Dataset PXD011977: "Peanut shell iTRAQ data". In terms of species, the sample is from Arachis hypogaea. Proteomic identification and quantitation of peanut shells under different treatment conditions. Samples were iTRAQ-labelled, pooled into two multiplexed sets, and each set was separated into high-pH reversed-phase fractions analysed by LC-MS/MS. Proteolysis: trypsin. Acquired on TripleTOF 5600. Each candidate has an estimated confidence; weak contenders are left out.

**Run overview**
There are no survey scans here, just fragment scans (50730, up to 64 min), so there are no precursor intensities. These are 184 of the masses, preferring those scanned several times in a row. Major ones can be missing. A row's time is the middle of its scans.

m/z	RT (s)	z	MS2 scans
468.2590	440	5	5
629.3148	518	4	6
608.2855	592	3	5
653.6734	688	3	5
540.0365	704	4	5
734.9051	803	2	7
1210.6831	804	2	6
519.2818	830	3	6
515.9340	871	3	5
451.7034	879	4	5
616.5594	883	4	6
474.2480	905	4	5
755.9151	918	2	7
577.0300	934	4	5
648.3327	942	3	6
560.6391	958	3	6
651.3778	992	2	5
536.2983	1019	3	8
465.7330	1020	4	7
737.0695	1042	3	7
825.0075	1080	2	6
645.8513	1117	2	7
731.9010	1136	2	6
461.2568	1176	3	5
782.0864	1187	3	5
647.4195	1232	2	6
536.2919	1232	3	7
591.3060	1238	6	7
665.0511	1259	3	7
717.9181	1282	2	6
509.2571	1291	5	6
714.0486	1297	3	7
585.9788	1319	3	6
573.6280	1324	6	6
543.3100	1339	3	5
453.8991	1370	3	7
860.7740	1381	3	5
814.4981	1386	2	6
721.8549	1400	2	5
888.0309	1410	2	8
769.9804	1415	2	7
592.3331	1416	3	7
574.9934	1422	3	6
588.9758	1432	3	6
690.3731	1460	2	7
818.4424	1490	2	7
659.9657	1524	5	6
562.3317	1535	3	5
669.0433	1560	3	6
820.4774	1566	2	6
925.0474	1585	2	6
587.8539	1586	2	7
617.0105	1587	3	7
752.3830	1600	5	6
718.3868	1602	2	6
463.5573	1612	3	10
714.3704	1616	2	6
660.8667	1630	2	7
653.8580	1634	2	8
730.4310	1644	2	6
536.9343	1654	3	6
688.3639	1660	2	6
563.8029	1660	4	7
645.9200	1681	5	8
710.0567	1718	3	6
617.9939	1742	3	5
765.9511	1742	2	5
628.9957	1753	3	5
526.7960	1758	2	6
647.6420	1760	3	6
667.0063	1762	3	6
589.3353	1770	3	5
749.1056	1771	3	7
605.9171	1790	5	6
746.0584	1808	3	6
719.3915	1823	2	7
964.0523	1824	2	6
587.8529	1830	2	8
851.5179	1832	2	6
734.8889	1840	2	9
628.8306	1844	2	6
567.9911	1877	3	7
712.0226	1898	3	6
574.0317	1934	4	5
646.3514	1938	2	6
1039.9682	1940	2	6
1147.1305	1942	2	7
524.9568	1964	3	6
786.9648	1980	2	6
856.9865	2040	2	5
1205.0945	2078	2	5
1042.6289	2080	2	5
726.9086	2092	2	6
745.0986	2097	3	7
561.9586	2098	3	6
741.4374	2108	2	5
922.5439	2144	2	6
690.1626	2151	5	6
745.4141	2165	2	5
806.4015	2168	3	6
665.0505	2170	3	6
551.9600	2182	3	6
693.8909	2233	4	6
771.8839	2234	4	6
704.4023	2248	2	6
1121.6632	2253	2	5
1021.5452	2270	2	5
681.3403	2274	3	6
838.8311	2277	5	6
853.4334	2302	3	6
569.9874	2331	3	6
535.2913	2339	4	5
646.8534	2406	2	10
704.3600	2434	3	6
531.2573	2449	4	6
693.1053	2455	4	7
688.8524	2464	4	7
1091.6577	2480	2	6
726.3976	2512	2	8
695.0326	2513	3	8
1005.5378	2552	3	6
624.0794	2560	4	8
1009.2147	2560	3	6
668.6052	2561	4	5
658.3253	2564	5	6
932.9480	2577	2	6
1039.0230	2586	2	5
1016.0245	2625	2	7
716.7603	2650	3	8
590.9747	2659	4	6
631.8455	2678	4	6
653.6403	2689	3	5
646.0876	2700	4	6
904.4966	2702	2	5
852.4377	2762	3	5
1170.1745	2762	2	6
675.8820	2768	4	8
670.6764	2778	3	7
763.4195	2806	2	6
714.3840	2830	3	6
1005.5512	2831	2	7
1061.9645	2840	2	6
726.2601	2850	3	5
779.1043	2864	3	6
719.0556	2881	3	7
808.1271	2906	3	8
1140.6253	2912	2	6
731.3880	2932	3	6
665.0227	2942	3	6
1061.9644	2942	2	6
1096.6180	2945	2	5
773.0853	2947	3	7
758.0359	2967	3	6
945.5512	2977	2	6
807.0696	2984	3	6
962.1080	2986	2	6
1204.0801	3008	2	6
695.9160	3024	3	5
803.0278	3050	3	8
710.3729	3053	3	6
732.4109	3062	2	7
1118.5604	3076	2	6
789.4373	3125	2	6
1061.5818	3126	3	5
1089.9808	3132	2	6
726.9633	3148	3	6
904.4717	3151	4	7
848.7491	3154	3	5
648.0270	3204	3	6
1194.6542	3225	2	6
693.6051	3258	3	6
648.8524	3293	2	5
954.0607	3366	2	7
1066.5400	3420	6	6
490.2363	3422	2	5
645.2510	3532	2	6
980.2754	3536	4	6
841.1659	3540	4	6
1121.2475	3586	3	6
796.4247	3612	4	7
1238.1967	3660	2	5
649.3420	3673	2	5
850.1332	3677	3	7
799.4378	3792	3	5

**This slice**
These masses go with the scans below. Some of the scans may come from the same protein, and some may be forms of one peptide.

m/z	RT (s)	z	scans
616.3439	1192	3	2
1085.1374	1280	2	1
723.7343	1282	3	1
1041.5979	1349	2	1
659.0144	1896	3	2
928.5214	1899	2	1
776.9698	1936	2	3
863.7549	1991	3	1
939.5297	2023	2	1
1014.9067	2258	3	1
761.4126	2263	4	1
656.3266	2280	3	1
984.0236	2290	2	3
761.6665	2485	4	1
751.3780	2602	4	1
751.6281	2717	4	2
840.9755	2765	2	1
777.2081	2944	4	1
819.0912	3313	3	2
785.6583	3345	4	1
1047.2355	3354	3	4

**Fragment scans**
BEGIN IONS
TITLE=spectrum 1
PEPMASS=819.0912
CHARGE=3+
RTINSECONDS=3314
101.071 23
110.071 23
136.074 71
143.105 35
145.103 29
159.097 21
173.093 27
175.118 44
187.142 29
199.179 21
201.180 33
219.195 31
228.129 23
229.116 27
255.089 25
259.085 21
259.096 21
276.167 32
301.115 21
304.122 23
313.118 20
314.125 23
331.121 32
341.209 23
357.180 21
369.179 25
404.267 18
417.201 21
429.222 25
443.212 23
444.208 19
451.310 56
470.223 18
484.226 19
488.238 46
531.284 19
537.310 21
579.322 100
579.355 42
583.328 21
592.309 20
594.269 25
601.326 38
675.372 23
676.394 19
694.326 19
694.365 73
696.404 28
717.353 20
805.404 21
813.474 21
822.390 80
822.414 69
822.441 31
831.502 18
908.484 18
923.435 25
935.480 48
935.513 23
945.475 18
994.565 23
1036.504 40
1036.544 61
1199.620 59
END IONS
Interpreted peaks: 175.118 y1, 276.167 y2, 579.322 y5, 694.365 y6, 822.414 y7, 935.480 y8, 1036.544 y9, 1199.620 y10, 173.093 b2, 488.238 b5, 601.326 b6, 813.474 b8, 470.223 b5-H2O, 696.404 b7-H2O, 301.115 int(QDG), 357.180 int(LQD), 417.201 int(TSDL), 444.208 int(QSDL), 101.071 imm(Q), 136.074 imm(Y)
Rank 1: ATSDLLLVQSDLYTLQDGFVTR 99%

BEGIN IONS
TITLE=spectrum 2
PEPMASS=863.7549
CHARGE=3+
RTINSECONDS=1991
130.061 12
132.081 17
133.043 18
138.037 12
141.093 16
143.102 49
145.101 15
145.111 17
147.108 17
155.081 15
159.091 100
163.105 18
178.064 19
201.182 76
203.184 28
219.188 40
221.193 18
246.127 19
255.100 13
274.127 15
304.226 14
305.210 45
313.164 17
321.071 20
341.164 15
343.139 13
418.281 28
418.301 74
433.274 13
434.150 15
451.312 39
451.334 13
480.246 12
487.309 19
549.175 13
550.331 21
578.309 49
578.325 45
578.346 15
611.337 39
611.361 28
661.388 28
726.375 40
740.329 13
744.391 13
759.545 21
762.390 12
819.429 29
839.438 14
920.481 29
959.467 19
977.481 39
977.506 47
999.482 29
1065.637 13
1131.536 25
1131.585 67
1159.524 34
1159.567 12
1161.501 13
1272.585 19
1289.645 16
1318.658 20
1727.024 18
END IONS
Interpreted peaks: 451.312 y1, 611.337 y2, 726.375 y3, 999.482 y5, 1159.524 y6, 1272.585 y7, 418.301 b1, 578.325 b2, 819.429 b5, 920.481 b6, 977.506 b7, 1131.585 b9, 744.391 b4-H2O, 550.331 a2, 434.150 int(IC(cam)C(cam)), 549.175 int(C(cam)C(cam)LD), 133.043 imm(C(cam)), 159.091 imm(W), 305.210 intact tag
Rank 1: (itraq8)-IC(cam)PSGTGPGWIC(cam)C(cam)LDC(cam)K(itraq8) 99%

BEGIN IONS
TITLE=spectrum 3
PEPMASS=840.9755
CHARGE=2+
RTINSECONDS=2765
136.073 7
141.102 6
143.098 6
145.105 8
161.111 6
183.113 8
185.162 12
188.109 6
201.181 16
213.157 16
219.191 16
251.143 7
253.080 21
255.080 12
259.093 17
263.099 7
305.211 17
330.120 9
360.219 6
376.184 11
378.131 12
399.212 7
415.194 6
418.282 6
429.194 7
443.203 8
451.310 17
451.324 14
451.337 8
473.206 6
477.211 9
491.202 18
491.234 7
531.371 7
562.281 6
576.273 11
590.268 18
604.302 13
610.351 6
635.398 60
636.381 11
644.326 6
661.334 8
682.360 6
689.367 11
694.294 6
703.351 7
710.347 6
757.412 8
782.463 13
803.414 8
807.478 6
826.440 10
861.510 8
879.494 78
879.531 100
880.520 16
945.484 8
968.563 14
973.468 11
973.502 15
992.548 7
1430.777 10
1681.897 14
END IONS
Interpreted peaks: 451.324 y1, 635.398 y3, 782.463 y4, 879.531 y5, 213.157 b2, 861.510 y5-H2O, 185.162 a2, 376.184 int(DFL), 429.194 int(VVDD), 305.211 intact tag
Rank 1: LVVDDFLPFPSK(itraq8) 85%

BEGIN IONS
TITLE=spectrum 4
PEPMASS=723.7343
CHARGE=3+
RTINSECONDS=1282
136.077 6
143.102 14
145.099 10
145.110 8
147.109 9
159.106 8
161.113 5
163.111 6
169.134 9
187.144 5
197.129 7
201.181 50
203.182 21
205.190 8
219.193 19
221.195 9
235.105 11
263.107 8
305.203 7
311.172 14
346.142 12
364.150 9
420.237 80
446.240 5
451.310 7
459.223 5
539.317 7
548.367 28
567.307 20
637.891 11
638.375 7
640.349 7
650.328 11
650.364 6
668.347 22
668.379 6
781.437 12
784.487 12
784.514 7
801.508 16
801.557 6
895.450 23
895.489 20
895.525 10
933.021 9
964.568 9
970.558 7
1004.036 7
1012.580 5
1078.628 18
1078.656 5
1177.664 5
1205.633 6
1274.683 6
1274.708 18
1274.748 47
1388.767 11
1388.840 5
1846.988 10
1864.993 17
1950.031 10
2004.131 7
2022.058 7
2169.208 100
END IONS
Interpreted peaks: 451.310 y1, 548.367 y2, 1078.628 y6, 1274.748 y8, 637.891 y8²⁺, 1388.767 y9, 420.237 b1, 567.307 b2, 668.347 b3, 781.437 b4, 895.489 b5, 1205.633 b8, 784.487 y4-NH3, 539.317 a2, 640.349 a3, 2169.208 precursor, 311.172 int(NPV), 136.077 imm(Y)
Rank 1: (itraq8)-DFTLNPVNYPRPK(itraq8) 99%

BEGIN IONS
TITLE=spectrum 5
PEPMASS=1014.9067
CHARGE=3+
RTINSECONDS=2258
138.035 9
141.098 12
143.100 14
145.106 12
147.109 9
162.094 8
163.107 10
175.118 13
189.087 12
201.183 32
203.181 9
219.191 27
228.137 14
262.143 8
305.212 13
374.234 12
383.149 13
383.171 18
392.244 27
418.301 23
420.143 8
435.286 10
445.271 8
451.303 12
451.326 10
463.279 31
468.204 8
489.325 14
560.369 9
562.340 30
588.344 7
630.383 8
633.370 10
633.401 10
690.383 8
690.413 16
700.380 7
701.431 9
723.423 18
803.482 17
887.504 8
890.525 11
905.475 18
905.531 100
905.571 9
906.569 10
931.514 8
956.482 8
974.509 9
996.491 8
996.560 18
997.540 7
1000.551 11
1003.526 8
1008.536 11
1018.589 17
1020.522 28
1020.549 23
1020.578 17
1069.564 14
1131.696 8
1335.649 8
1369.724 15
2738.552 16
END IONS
Interpreted peaks: 175.118 y1, 588.344 y5, 701.431 y6, 905.531 y8, 1020.549 y9, 392.244 b1, 463.279 b2, 562.340 b3, 690.413 b5, 803.482 b6, 890.525 b7, 1018.589 b8, 1069.564 b15²⁺, 887.504 y8-H2O, 1003.526 y9-NH3, 445.271 b2-H2O, 435.286 a2, 305.212 intact tag
Rank 1: (itraq8)-SAVAGLSQISENEK(itraq8)N(deam)GFINLVSR 90%

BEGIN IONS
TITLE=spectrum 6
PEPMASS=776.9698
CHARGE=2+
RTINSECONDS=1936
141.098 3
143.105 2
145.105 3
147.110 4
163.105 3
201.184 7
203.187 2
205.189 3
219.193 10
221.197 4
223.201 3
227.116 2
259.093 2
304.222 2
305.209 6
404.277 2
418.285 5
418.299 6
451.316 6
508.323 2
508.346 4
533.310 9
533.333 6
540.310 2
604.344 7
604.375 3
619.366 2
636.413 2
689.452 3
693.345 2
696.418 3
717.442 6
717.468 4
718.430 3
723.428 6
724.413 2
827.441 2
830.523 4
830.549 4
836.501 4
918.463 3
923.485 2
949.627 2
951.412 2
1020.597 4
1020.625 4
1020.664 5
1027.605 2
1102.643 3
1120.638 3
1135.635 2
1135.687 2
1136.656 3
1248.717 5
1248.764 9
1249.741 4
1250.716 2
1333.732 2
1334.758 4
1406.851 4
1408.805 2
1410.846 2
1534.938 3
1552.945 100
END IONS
Interpreted peaks: 451.316 y1, 508.346 y2, 723.428 y4, 836.501 y5, 1020.625 y7, 418.299 b1, 533.333 b2, 717.442 b4, 830.523 b5, 1102.643 b8, 619.366 y3-NH3, 1027.605 b7-H2O, 689.452 a4, 1552.945 precursor, 305.209 intact tag
Rank 1: (itraq8)-LDALLSQGK(itraq8) 99%

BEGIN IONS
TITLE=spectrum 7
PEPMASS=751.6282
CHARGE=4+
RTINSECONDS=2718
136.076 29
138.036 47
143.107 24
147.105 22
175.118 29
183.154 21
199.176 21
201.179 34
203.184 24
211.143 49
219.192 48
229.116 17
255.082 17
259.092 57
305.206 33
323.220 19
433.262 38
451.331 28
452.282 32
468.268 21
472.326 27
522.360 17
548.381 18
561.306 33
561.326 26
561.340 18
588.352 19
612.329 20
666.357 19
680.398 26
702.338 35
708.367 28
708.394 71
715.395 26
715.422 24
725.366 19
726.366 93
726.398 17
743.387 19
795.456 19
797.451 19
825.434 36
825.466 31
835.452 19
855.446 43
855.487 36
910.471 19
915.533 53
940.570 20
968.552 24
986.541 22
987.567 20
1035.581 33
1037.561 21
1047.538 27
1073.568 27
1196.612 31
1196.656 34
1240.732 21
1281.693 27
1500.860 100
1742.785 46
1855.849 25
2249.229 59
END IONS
Interpreted peaks: 795.456 y4, 910.471 y5, 1047.538 y6, 1742.785 y12, 1855.849 y13, 1196.612 y18²⁺, 468.268 b1, 612.329 b3, 726.366 b4, 825.434 b5, 1035.581 b7, 708.367 b4-H2O, 136.076 imm(Y)
Rank 1: (itraq8)-YGSNVPLLLMN(deam)SFNTHDDTQK(itraq8) 40% or (itraq8)-YGSNVPLLLMNSFN(deam)THDDTQK(itraq8) 30% or (itraq8)-YGSNVPLLLMNSFNTHDDTQK(itraq8) picked at isotope +1 25%

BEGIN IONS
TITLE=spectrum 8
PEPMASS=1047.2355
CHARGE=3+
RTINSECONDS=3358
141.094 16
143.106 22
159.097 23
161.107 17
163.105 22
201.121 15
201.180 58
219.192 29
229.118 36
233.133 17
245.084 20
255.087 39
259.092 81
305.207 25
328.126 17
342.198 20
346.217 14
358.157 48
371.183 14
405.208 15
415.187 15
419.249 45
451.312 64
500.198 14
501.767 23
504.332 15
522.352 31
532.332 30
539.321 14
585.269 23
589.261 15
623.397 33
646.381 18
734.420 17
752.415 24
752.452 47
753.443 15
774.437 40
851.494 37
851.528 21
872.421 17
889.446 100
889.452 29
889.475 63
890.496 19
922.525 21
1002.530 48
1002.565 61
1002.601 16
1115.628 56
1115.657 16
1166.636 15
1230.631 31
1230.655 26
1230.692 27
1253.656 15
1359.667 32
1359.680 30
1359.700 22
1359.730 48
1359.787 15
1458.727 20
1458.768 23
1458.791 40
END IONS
Interpreted peaks: 451.312 y1, 522.352 y2, 623.397 y3, 752.452 y4, 851.528 y5, 1166.636 y8, 1253.656 y9, 419.249 b1, 532.332 b2, 646.381 b3, 774.437 b4, 889.475 b5, 1002.565 b6, 1115.628 b7, 1230.655 b8, 1359.700 b9, 1458.768 b10, 342.198 int(DIL), 358.157 int(LDE)
Rank 1: (itraq8)-NLNQDILDEVIEVSSDEAVETAK(itraq8) 99%

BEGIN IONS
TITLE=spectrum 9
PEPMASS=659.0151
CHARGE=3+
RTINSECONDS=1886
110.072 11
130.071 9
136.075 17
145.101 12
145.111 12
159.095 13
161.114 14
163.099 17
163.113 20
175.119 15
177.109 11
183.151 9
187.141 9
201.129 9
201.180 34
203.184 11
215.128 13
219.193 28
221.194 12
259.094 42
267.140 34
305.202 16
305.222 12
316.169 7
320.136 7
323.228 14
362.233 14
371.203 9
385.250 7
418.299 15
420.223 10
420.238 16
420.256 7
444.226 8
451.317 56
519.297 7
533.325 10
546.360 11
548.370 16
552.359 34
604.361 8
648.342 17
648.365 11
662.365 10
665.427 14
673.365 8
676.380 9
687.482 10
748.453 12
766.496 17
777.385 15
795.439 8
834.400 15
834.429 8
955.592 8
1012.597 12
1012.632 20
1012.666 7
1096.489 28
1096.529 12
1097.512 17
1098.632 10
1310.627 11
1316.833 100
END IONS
Interpreted peaks: 451.317 y1, 552.359 y2, 766.496 y4, 420.238 b1, 648.342 b3, 777.385 b4, 834.429 b5, 1096.529 b7, 1310.627 b9
Rank 1: (itraq8)-DVEEGFDITLTK(itraq8) 99%

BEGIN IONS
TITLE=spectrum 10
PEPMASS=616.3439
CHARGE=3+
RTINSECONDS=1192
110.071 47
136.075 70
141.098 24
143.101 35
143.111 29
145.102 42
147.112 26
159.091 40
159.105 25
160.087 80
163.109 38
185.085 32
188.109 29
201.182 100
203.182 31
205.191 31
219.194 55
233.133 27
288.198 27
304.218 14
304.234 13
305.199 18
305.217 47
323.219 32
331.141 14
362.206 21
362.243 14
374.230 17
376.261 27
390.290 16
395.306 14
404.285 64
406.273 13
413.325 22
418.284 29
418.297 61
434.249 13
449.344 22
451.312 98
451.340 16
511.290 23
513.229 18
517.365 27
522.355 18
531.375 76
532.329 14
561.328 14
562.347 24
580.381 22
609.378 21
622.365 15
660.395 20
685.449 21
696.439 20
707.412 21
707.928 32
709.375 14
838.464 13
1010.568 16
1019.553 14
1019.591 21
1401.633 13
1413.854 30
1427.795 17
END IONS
Interpreted peaks: 451.312 y1, 522.355 y2, 609.378 y3, 305.199 y3²⁺, 418.297 b1, 531.375 b2, 685.449 b4, 1019.591 b8, 136.075 imm(Y)
Rank 1: (itraq8)-IIPGYGGGMSSAK(itraq8) picked at isotope +1 75%

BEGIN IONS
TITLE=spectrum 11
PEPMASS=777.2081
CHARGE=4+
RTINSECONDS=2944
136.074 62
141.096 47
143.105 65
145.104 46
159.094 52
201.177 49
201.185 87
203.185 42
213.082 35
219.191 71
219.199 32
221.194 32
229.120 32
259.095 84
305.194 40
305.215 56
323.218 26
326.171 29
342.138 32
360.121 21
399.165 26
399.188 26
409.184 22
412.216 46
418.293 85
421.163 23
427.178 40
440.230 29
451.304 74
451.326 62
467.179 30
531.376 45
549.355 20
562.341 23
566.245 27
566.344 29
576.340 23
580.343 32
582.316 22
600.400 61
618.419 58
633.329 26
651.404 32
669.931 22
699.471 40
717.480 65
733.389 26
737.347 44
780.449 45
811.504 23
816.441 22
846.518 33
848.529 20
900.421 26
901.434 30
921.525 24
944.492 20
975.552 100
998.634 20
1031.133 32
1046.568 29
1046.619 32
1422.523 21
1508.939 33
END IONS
Interpreted peaks: 451.326 y1, 418.293 b1, 531.376 b2, 618.419 b3, 717.480 b4, 846.518 b5, 975.552 b6, 1046.619 b7, 600.400 b3-H2O, 699.471 b4-H2O, 427.178 int(EEAP)
Rank 1: (itraq8)-LISVEEAPDGGLIGLLQVNK(itraq8)K(itraq8) 90%

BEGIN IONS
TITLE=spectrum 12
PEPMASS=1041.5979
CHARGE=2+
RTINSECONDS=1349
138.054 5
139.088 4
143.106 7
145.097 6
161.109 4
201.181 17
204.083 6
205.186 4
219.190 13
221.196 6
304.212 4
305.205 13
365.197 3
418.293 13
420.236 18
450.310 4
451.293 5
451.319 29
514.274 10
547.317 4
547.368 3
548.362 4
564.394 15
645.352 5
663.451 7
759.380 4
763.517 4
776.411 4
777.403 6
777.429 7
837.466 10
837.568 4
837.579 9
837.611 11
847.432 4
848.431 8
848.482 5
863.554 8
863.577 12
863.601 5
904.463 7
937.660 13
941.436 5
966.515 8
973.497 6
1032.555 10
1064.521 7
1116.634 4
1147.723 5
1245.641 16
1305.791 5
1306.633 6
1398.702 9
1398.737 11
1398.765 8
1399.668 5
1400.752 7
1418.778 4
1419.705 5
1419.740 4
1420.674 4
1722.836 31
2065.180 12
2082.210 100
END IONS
Interpreted peaks: 451.319 y1, 564.394 y2, 1305.791 y9, 418.293 b1, 777.429 b4, 848.482 b5, 1064.521 b7, 1306.633 b9, 1419.740 b10, 547.368 y2-NH3
Rank 1: (itraq8)-LETEASENQIVLK(itraq8) 99%

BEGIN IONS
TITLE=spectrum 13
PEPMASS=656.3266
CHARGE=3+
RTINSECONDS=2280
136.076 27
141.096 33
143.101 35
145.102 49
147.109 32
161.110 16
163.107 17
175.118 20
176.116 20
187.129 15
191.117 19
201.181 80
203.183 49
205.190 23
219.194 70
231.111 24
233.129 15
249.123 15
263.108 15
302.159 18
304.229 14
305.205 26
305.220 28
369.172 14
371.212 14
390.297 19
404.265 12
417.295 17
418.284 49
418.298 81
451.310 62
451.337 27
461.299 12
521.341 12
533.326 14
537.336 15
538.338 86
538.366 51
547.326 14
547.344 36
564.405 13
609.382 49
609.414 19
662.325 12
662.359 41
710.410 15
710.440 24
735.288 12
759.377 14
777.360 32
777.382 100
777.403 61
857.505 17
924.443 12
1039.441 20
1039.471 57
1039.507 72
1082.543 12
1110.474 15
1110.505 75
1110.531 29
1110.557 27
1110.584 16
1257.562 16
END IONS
Interpreted peaks: 451.310 y1, 609.382 y3, 710.440 y4, 857.505 y5, 418.298 b1, 547.344 b2, 662.359 b3, 777.403 b4, 924.443 b5, 1039.471 b6, 1110.531 b7, 759.377 b4-H2O, 390.297 a1
Rank 1: (itraq8)-LEDDFDAFTASK(itraq8) 99%

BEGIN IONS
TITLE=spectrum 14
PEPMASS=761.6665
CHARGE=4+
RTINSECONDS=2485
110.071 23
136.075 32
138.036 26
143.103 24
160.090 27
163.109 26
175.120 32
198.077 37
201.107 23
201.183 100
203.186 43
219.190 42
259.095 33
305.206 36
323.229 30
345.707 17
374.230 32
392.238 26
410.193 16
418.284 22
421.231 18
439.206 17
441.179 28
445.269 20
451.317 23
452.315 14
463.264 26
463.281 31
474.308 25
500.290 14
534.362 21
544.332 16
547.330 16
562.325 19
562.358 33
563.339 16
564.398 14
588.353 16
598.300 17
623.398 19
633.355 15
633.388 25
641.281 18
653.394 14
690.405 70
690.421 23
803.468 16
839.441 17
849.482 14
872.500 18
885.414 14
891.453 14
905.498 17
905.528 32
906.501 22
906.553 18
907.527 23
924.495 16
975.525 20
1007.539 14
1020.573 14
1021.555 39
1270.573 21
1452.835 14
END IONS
Interpreted peaks: 175.120 y1, 474.308 y4, 588.353 y5, 905.528 y8, 1452.835 y10, 392.238 b1, 463.281 b2, 562.358 b3, 633.388 b4, 690.405 b5, 445.269 b2-H2O, 544.332 b3-H2O, 872.500 b7-H2O, 534.362 a3
Rank 1: (itraq8)-SAVAGLSQISENEK(itraq8)N(deam)GFINLVSR picked at isotope +1 65% or (itraq8)-SAVAGLSQISENEK(itraq8)NGFINLVSR picked at isotope +2 10% or (itraq8)-SAVAGLSQISEN(deam)EK(itraq8)NGFINLVSR picked at isotope +1 5% or (itraq8)-SAVAGLSQISENEK(itraq8)NGFIN(deam)LVSR picked at isotope +1 5%
The extra dalton could be deamidation or an isotope peak.

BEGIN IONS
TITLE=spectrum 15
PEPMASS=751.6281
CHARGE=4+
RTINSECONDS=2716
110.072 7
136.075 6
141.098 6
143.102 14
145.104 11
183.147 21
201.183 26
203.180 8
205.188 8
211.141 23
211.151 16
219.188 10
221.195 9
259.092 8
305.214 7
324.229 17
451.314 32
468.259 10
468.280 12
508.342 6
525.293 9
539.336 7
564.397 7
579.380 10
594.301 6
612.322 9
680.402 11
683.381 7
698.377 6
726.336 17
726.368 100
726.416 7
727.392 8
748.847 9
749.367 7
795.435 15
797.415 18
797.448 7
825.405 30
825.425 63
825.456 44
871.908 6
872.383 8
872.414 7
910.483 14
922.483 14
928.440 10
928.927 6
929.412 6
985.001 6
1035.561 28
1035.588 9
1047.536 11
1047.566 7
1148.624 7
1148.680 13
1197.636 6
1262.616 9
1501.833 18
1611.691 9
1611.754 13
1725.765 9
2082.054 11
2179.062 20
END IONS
Interpreted peaks: 451.314 y1, 579.380 y2, 910.483 y5, 1047.536 y6, 1262.616 y8, 1611.754 y11, 871.908 y12²⁺, 928.440 y13²⁺, 985.001 y14²⁺, 2082.054 y15, 2179.062 y16, 468.280 b1, 525.293 b2, 612.322 b3, 726.368 b4, 825.456 b5, 922.483 b6, 1035.588 b7, 1148.680 b8, 1725.765 y12-NH3, 698.377 a4, 797.448 a5, 324.229 int(PLL), 683.381 int(PLLLMN(deam)), 110.072 imm(H), 136.075 imm(Y), 305.214 intact tag, 872.414 y12²⁺+i
Rank 1: (itraq8)-YGSNVPLLLMN(deam)SFNTHDDTQK(itraq8) 50% or (itraq8)-YGSNVPLLLMNSFN(deam)THDDTQK(itraq8) 40%
The fragments leave the site open.

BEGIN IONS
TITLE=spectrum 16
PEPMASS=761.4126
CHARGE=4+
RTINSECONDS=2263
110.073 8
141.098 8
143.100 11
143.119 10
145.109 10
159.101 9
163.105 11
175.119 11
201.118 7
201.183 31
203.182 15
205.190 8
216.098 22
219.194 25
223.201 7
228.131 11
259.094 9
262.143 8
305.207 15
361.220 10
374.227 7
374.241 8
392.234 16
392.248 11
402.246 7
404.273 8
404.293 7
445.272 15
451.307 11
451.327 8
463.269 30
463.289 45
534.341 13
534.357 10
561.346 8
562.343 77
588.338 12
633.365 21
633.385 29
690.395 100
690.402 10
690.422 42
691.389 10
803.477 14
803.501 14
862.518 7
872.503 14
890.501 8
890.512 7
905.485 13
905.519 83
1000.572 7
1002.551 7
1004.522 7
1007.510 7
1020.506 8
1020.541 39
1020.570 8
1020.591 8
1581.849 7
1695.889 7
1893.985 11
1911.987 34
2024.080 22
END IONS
The same neutral mass as scan 5, in a different charge state and at about the same time. The peaks in common include that scan's b3, b5, b6, b7, y1, y5, y8 and y9.
Interpreted peaks: 175.119 y1, 361.220 y3, 588.338 y5, 905.519 y8, 1020.541 y9, 1911.987 y14, 392.248 b1, 463.289 b2, 562.343 b3, 633.385 b4, 690.402 b5, 803.501 b6, 890.512 b7, 1002.551 y9-H2O, 1893.985 y14-H2O, 1004.522 y15-NH3²⁺, 445.272 b2-H2O, 872.503 b7-H2O, 1000.572 b8-H2O, 534.357 a3, 216.098 int(SQ), 228.131 int(IN)
Rank 1: (itraq8)-SAVAGLSQISENEK(itraq8)N(deam)GFINLVSR 98%

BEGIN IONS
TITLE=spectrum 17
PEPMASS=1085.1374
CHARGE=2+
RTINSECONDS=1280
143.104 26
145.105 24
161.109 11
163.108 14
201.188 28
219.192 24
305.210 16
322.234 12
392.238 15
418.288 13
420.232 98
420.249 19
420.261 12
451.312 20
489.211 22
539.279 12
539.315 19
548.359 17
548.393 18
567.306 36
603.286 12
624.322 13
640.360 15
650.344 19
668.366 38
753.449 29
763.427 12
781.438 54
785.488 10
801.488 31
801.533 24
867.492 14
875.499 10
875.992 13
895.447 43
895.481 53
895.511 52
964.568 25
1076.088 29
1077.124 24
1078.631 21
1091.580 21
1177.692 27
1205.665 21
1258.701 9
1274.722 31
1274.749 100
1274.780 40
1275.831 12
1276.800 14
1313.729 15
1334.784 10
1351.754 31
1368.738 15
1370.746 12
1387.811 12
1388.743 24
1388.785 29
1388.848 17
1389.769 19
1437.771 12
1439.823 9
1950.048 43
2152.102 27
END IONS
The same neutral mass as scan 4, at another charge and at about the same time. Shared peaks include scan 4's b1, b2, b4, b5, y1, y6, y8 and y9.
Interpreted peaks: 451.312 y1, 801.533 y4, 1078.631 y6, 1177.692 y7, 1274.749 y8, 1388.785 y9, 875.499 y12²⁺, 420.232 b1, 567.306 b2, 668.366 b3, 781.438 b4, 895.481 b5, 1205.665 b8, 650.344 b3-H2O, 763.427 b4-H2O, 392.238 a1, 539.315 a2, 640.360 a3, 305.210 intact tag
Rank 1: (itraq8)-DFTLNPVNYPRPK(itraq8) 99%

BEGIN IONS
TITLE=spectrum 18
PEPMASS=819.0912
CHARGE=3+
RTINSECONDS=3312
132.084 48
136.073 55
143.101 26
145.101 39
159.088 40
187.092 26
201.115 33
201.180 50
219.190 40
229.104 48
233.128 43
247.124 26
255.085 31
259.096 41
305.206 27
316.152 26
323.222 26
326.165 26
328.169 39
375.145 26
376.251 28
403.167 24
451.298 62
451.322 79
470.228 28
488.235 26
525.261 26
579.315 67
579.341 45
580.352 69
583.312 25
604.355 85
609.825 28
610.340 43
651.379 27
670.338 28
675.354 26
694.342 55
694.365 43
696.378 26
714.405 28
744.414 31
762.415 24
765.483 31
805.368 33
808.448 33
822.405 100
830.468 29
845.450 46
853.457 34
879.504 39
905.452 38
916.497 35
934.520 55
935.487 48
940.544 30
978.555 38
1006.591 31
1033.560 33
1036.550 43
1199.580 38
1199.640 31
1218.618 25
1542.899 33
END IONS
Same precursor as scan 1 and at about the same time. Shared peaks include that scan's b5, y5, y7, y8 and y9.
Interpreted peaks: 579.315 y5, 694.342 y6, 822.405 y7, 935.487 y8, 1036.550 y9, 1199.580 y10, 375.145 b4, 488.235 b5, 714.405 b7, 805.368 y7-NH3, 470.228 b5-H2O, 583.312 b6-H2O, 696.378 b7-H2O, 136.073 imm(Y)
Rank 1: ATSDLLLVQSDLYTLQDGFVTR 90%

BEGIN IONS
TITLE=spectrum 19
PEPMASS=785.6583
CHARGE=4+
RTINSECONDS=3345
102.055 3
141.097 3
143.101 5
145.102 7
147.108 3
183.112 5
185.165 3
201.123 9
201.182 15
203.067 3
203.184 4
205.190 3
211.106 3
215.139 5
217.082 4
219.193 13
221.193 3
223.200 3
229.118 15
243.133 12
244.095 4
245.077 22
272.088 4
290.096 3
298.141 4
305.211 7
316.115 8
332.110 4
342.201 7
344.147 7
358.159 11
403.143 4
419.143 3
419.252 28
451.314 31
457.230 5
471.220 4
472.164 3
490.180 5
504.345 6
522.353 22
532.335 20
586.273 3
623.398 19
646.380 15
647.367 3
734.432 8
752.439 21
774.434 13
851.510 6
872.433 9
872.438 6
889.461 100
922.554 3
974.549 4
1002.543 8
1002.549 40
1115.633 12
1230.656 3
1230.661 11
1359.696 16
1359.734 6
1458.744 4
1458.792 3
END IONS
The same neutral mass as scan 8, at another charge and at about the same time. Shared peaks include scan 8's b8, b9, b10, y1, y2, y3, y4 and y5.
Interpreted peaks: 451.314 y1, 522.353 y2, 623.398 y3, 752.439 y4, 851.510 y5, 922.554 y6, 419.252 b1, 532.335 b2, 646.380 b3, 774.434 b4, 889.461 b5, 1002.549 b6, 1115.633 b7, 1230.661 b8, 1359.696 b9, 1458.744 b10, 734.432 y4-H2O, 872.438 b5-NH3, 504.345 a2, 974.549 a6, 201.123 int(DI-CO), 203.067 int(SD), 215.139 int(IE-CO), 217.082 int(DE-CO), 229.118 int(DI), 243.133 int(IE), 245.077 int(DE), 272.088 int(SSD-H2O), 290.096 int(SSD), 316.115 int(DEA), 332.110 int(SDE), 342.201 int(DIL), 358.159 int(LDE), 403.143 int(SDEA), 457.230 int(DILD), 471.220 int(LNQD), 102.055 imm(E), 305.211 intact tag
Rank 1: (itraq8)-NLNQDILDEVIEVSSDEAVETAK(itraq8) 99%

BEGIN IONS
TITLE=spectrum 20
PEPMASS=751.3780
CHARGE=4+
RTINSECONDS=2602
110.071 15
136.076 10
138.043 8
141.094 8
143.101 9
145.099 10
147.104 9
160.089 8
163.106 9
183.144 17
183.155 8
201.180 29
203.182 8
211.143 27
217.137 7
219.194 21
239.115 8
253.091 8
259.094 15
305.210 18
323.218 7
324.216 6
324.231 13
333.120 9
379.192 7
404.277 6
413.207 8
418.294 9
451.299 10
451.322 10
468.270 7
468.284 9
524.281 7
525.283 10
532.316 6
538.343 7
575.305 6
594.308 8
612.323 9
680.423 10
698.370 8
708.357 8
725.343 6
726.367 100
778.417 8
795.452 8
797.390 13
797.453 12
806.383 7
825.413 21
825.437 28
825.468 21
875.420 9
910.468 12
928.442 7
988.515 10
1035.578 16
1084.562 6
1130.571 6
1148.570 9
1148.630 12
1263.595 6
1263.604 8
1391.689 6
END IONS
Interpreted peaks: 451.322 y1, 680.423 y3, 795.452 y4, 910.468 y5, 524.281 y6²⁺, 1148.570 y7, 468.270 b1, 612.323 b3, 726.367 b4, 825.437 b5, 1035.578 b7, 778.417 y4-NH3, 1130.571 y7-H2O, 1391.689 y9-H2O, 797.390 y11-NH3²⁺, 594.308 b3-H2O, 708.357 b4-H2O, 698.370 a4, 333.120 int(MNS), 110.071 imm(H), 136.076 imm(Y), 305.210 intact tag
Rank 1: (itraq8)-YGSNVPLLLMNSFNTHDDTQK(itraq8) 99%

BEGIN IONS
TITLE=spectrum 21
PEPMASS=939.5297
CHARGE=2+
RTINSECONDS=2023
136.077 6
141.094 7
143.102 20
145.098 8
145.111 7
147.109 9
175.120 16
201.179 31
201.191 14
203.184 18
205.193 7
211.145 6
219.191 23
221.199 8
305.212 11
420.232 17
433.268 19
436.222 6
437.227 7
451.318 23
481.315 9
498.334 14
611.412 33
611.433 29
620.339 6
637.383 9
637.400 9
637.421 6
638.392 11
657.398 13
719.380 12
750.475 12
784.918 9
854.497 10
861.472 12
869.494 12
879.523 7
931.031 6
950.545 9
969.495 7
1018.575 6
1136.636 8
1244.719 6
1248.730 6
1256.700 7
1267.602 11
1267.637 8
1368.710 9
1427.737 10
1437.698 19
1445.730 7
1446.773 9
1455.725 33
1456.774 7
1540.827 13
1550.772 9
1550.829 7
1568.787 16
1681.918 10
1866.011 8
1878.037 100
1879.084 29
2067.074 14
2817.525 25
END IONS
Interpreted peaks: 175.120 y1, 498.334 y4, 611.433 y5, 854.497 y8, 1244.719 y11, 433.268 b1, 861.472 b5, 1267.637 b9, 481.315 y4-NH3, 1427.737 y13-H2O, 1878.037 precursor, 136.077 imm(Y), 305.212 intact tag
Rank 1: (itraq8)-QSNNIYGADIPLLR 99%
Further peaks fit a co-eluting peptide: (itraq8)-DK(itraq8)EEEESLLGQAEIWK(itraq8) (3+), giving 451.318 y1, 637.400 y2, 879.523 y4, 1248.730 y8, 1368.710 b6, 1681.918 b9, 2067.074 b13

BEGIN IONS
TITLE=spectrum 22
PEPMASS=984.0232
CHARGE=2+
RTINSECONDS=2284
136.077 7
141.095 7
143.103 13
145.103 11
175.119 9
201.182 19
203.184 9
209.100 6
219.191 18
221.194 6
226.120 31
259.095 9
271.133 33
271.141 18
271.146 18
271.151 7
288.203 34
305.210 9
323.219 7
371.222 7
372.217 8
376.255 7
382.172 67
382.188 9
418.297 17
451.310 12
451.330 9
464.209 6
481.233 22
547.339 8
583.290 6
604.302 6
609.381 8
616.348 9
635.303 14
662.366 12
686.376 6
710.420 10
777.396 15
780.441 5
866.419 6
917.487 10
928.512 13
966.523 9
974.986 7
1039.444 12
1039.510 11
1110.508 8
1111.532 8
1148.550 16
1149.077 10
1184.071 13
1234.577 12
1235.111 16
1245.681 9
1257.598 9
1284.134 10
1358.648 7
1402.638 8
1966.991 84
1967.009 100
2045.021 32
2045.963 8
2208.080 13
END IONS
The same neutral mass as scan 13, in a different charge state and at about the same time. Recurring here: that scan's b1, b2, b3, b4, b7, y1 and y3.
Interpreted peaks: 451.310 y1, 609.381 y3, 418.297 b1, 547.339 b2, 662.366 b3, 777.396 b4, 1110.508 b7, 1257.598 b8, 1358.648 b9, 305.210 intact tag
Rank 1: (itraq8)-LEDDFDAFTASK(itraq8) 90%

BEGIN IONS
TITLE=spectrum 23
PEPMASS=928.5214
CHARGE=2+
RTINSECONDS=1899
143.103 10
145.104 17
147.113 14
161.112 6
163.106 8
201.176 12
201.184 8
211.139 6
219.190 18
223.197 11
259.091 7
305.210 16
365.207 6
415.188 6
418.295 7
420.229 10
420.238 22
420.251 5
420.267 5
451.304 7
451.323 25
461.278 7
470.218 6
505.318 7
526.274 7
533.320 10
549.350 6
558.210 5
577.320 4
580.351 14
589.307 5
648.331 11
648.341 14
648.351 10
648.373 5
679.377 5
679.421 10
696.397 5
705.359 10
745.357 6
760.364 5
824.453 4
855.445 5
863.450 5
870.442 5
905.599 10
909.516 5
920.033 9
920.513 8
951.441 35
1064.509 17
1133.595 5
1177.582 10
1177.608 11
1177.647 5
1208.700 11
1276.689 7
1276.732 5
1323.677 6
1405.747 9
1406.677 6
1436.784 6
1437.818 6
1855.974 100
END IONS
Interpreted peaks: 451.323 y1, 580.351 y2, 679.421 y3, 905.599 y5, 1208.700 y8, 1436.784 y10, 420.238 b1, 533.320 b2, 648.351 b3, 705.359 b4, 951.441 b6, 1064.509 b7, 1177.608 b8, 1276.689 b9, 305.210 intact tag
Rank 1: (itraq8)-DIDGMDLIVEK(itraq8) 99%

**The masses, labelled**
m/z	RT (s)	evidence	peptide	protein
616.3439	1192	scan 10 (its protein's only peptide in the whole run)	(itraq8)-IIPGYGGGMSSAK(itraq8) picked at isotope +1 (uncertain)	ENR1-3, if the peptide is right (rests on one peptide)
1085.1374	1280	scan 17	(itraq8)-DFTLNPVNYPRPK(itraq8)	Alpha-xylosidase (A0A445D029)
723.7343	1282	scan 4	(itraq8)-DFTLNPVNYPRPK(itraq8)	Alpha-xylosidase (A0A445D029)
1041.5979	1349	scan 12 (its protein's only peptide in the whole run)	(itraq8)-LETEASENQIVLK(itraq8)	WEB family protein (A0A445D6Z3) (rests on one peptide)
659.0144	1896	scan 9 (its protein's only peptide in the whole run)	(itraq8)-DVEEGFDITLTK(itraq8)	Thioredoxin reductase (A0A445CLN0) (rests on one peptide)
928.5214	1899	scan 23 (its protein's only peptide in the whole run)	(itraq8)-DIDGMDLIVEK(itraq8)	PROP1-like PPR domain-containing protein (A0A445CM17) (rests on one peptide)
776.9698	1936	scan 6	(itraq8)-LDALLSQGK(itraq8)	UTP--glucose-1-phosphate uridylyltransferase (A0A445DQ58)
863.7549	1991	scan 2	(itraq8)-IC(cam)PSGTGPGWIC(cam)C(cam)LDC(cam)K(itraq8)	Alpha-xylosidase (A0A445D029)
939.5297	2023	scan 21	(itraq8)-QSNNIYGADIPLLR	a variant or close relative of Alpha-xylosidase (A0A445D029)
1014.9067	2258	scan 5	(itraq8)-SAVAGLSQISENEK(itraq8)N(deam)GFINLVSR	UTP--glucose-1-phosphate uridylyltransferase (A0A445DQ58)
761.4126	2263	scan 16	(itraq8)-SAVAGLSQISENEK(itraq8)N(deam)GFINLVSR	UTP--glucose-1-phosphate uridylyltransferase (A0A445DQ58)
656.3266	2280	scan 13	(itraq8)-LEDDFDAFTASK(itraq8)	UspA domain-containing protein (A0A444Y4T5)
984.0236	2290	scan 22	(itraq8)-LEDDFDAFTASK(itraq8)	UspA domain-containing protein (A0A444Y4T5)
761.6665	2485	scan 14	(itraq8)-SAVAGLSQISENEK(itraq8)N(deam)GFINLVSR picked at isotope +1 (uncertain)	UTP--glucose-1-phosphate uridylyltransferase (A0A445DQ58)
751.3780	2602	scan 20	(itraq8)-YGSNVPLLLMNSFNTHDDTQK(itraq8)	UTP--glucose-1-phosphate uridylyltransferase (A0A445DQ58)
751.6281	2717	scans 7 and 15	(itraq8)-YGSNVPLLLMN(deam)SFNTHDDTQK(itraq8) (site uncertain)	UTP--glucose-1-phosphate uridylyltransferase (A0A445DQ58)
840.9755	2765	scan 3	LVVDDFLPFPSK(itraq8)	UTP--glucose-1-phosphate uridylyltransferase (A0A445DQ58)
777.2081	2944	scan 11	(itraq8)-LISVEEAPDGGLIGLLQVNK(itraq8)K(itraq8)	Alpha-xylosidase (A0A445D029)
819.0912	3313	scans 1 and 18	ATSDLLLVQSDLYTLQDGFVTR	UTP--glucose-1-phosphate uridylyltransferase (A0A445DQ58)
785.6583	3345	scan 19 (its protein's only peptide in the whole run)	(itraq8)-NLNQDILDEVIEVSSDEAVETAK(itraq8)	Cysteine synthase (A0A445DQT8) (rests on one peptide)
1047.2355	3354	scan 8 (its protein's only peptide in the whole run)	(itraq8)-NLNQDILDEVIEVSSDEAVETAK(itraq8)	Cysteine synthase (A0A445DQT8) (rests on one peptide)

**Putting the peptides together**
- Scans 1, 3, 5, 6, 7, 14, 15, 16, 18 and 20: 5 peptides of UTP--glucose-1-phosphate uridylyltransferase (Ahy_A03g011249, A0A445DQ58). These scans cover residues 19-41, 131-151, 174-185, 211-219 and 367-388 of its 475 residues.
- Scans 2, 4, 11, 17 and 21: 4 peptides of Alpha-xylosidase (Ahy_A05g022241, A0A445D029) or of its close relatives.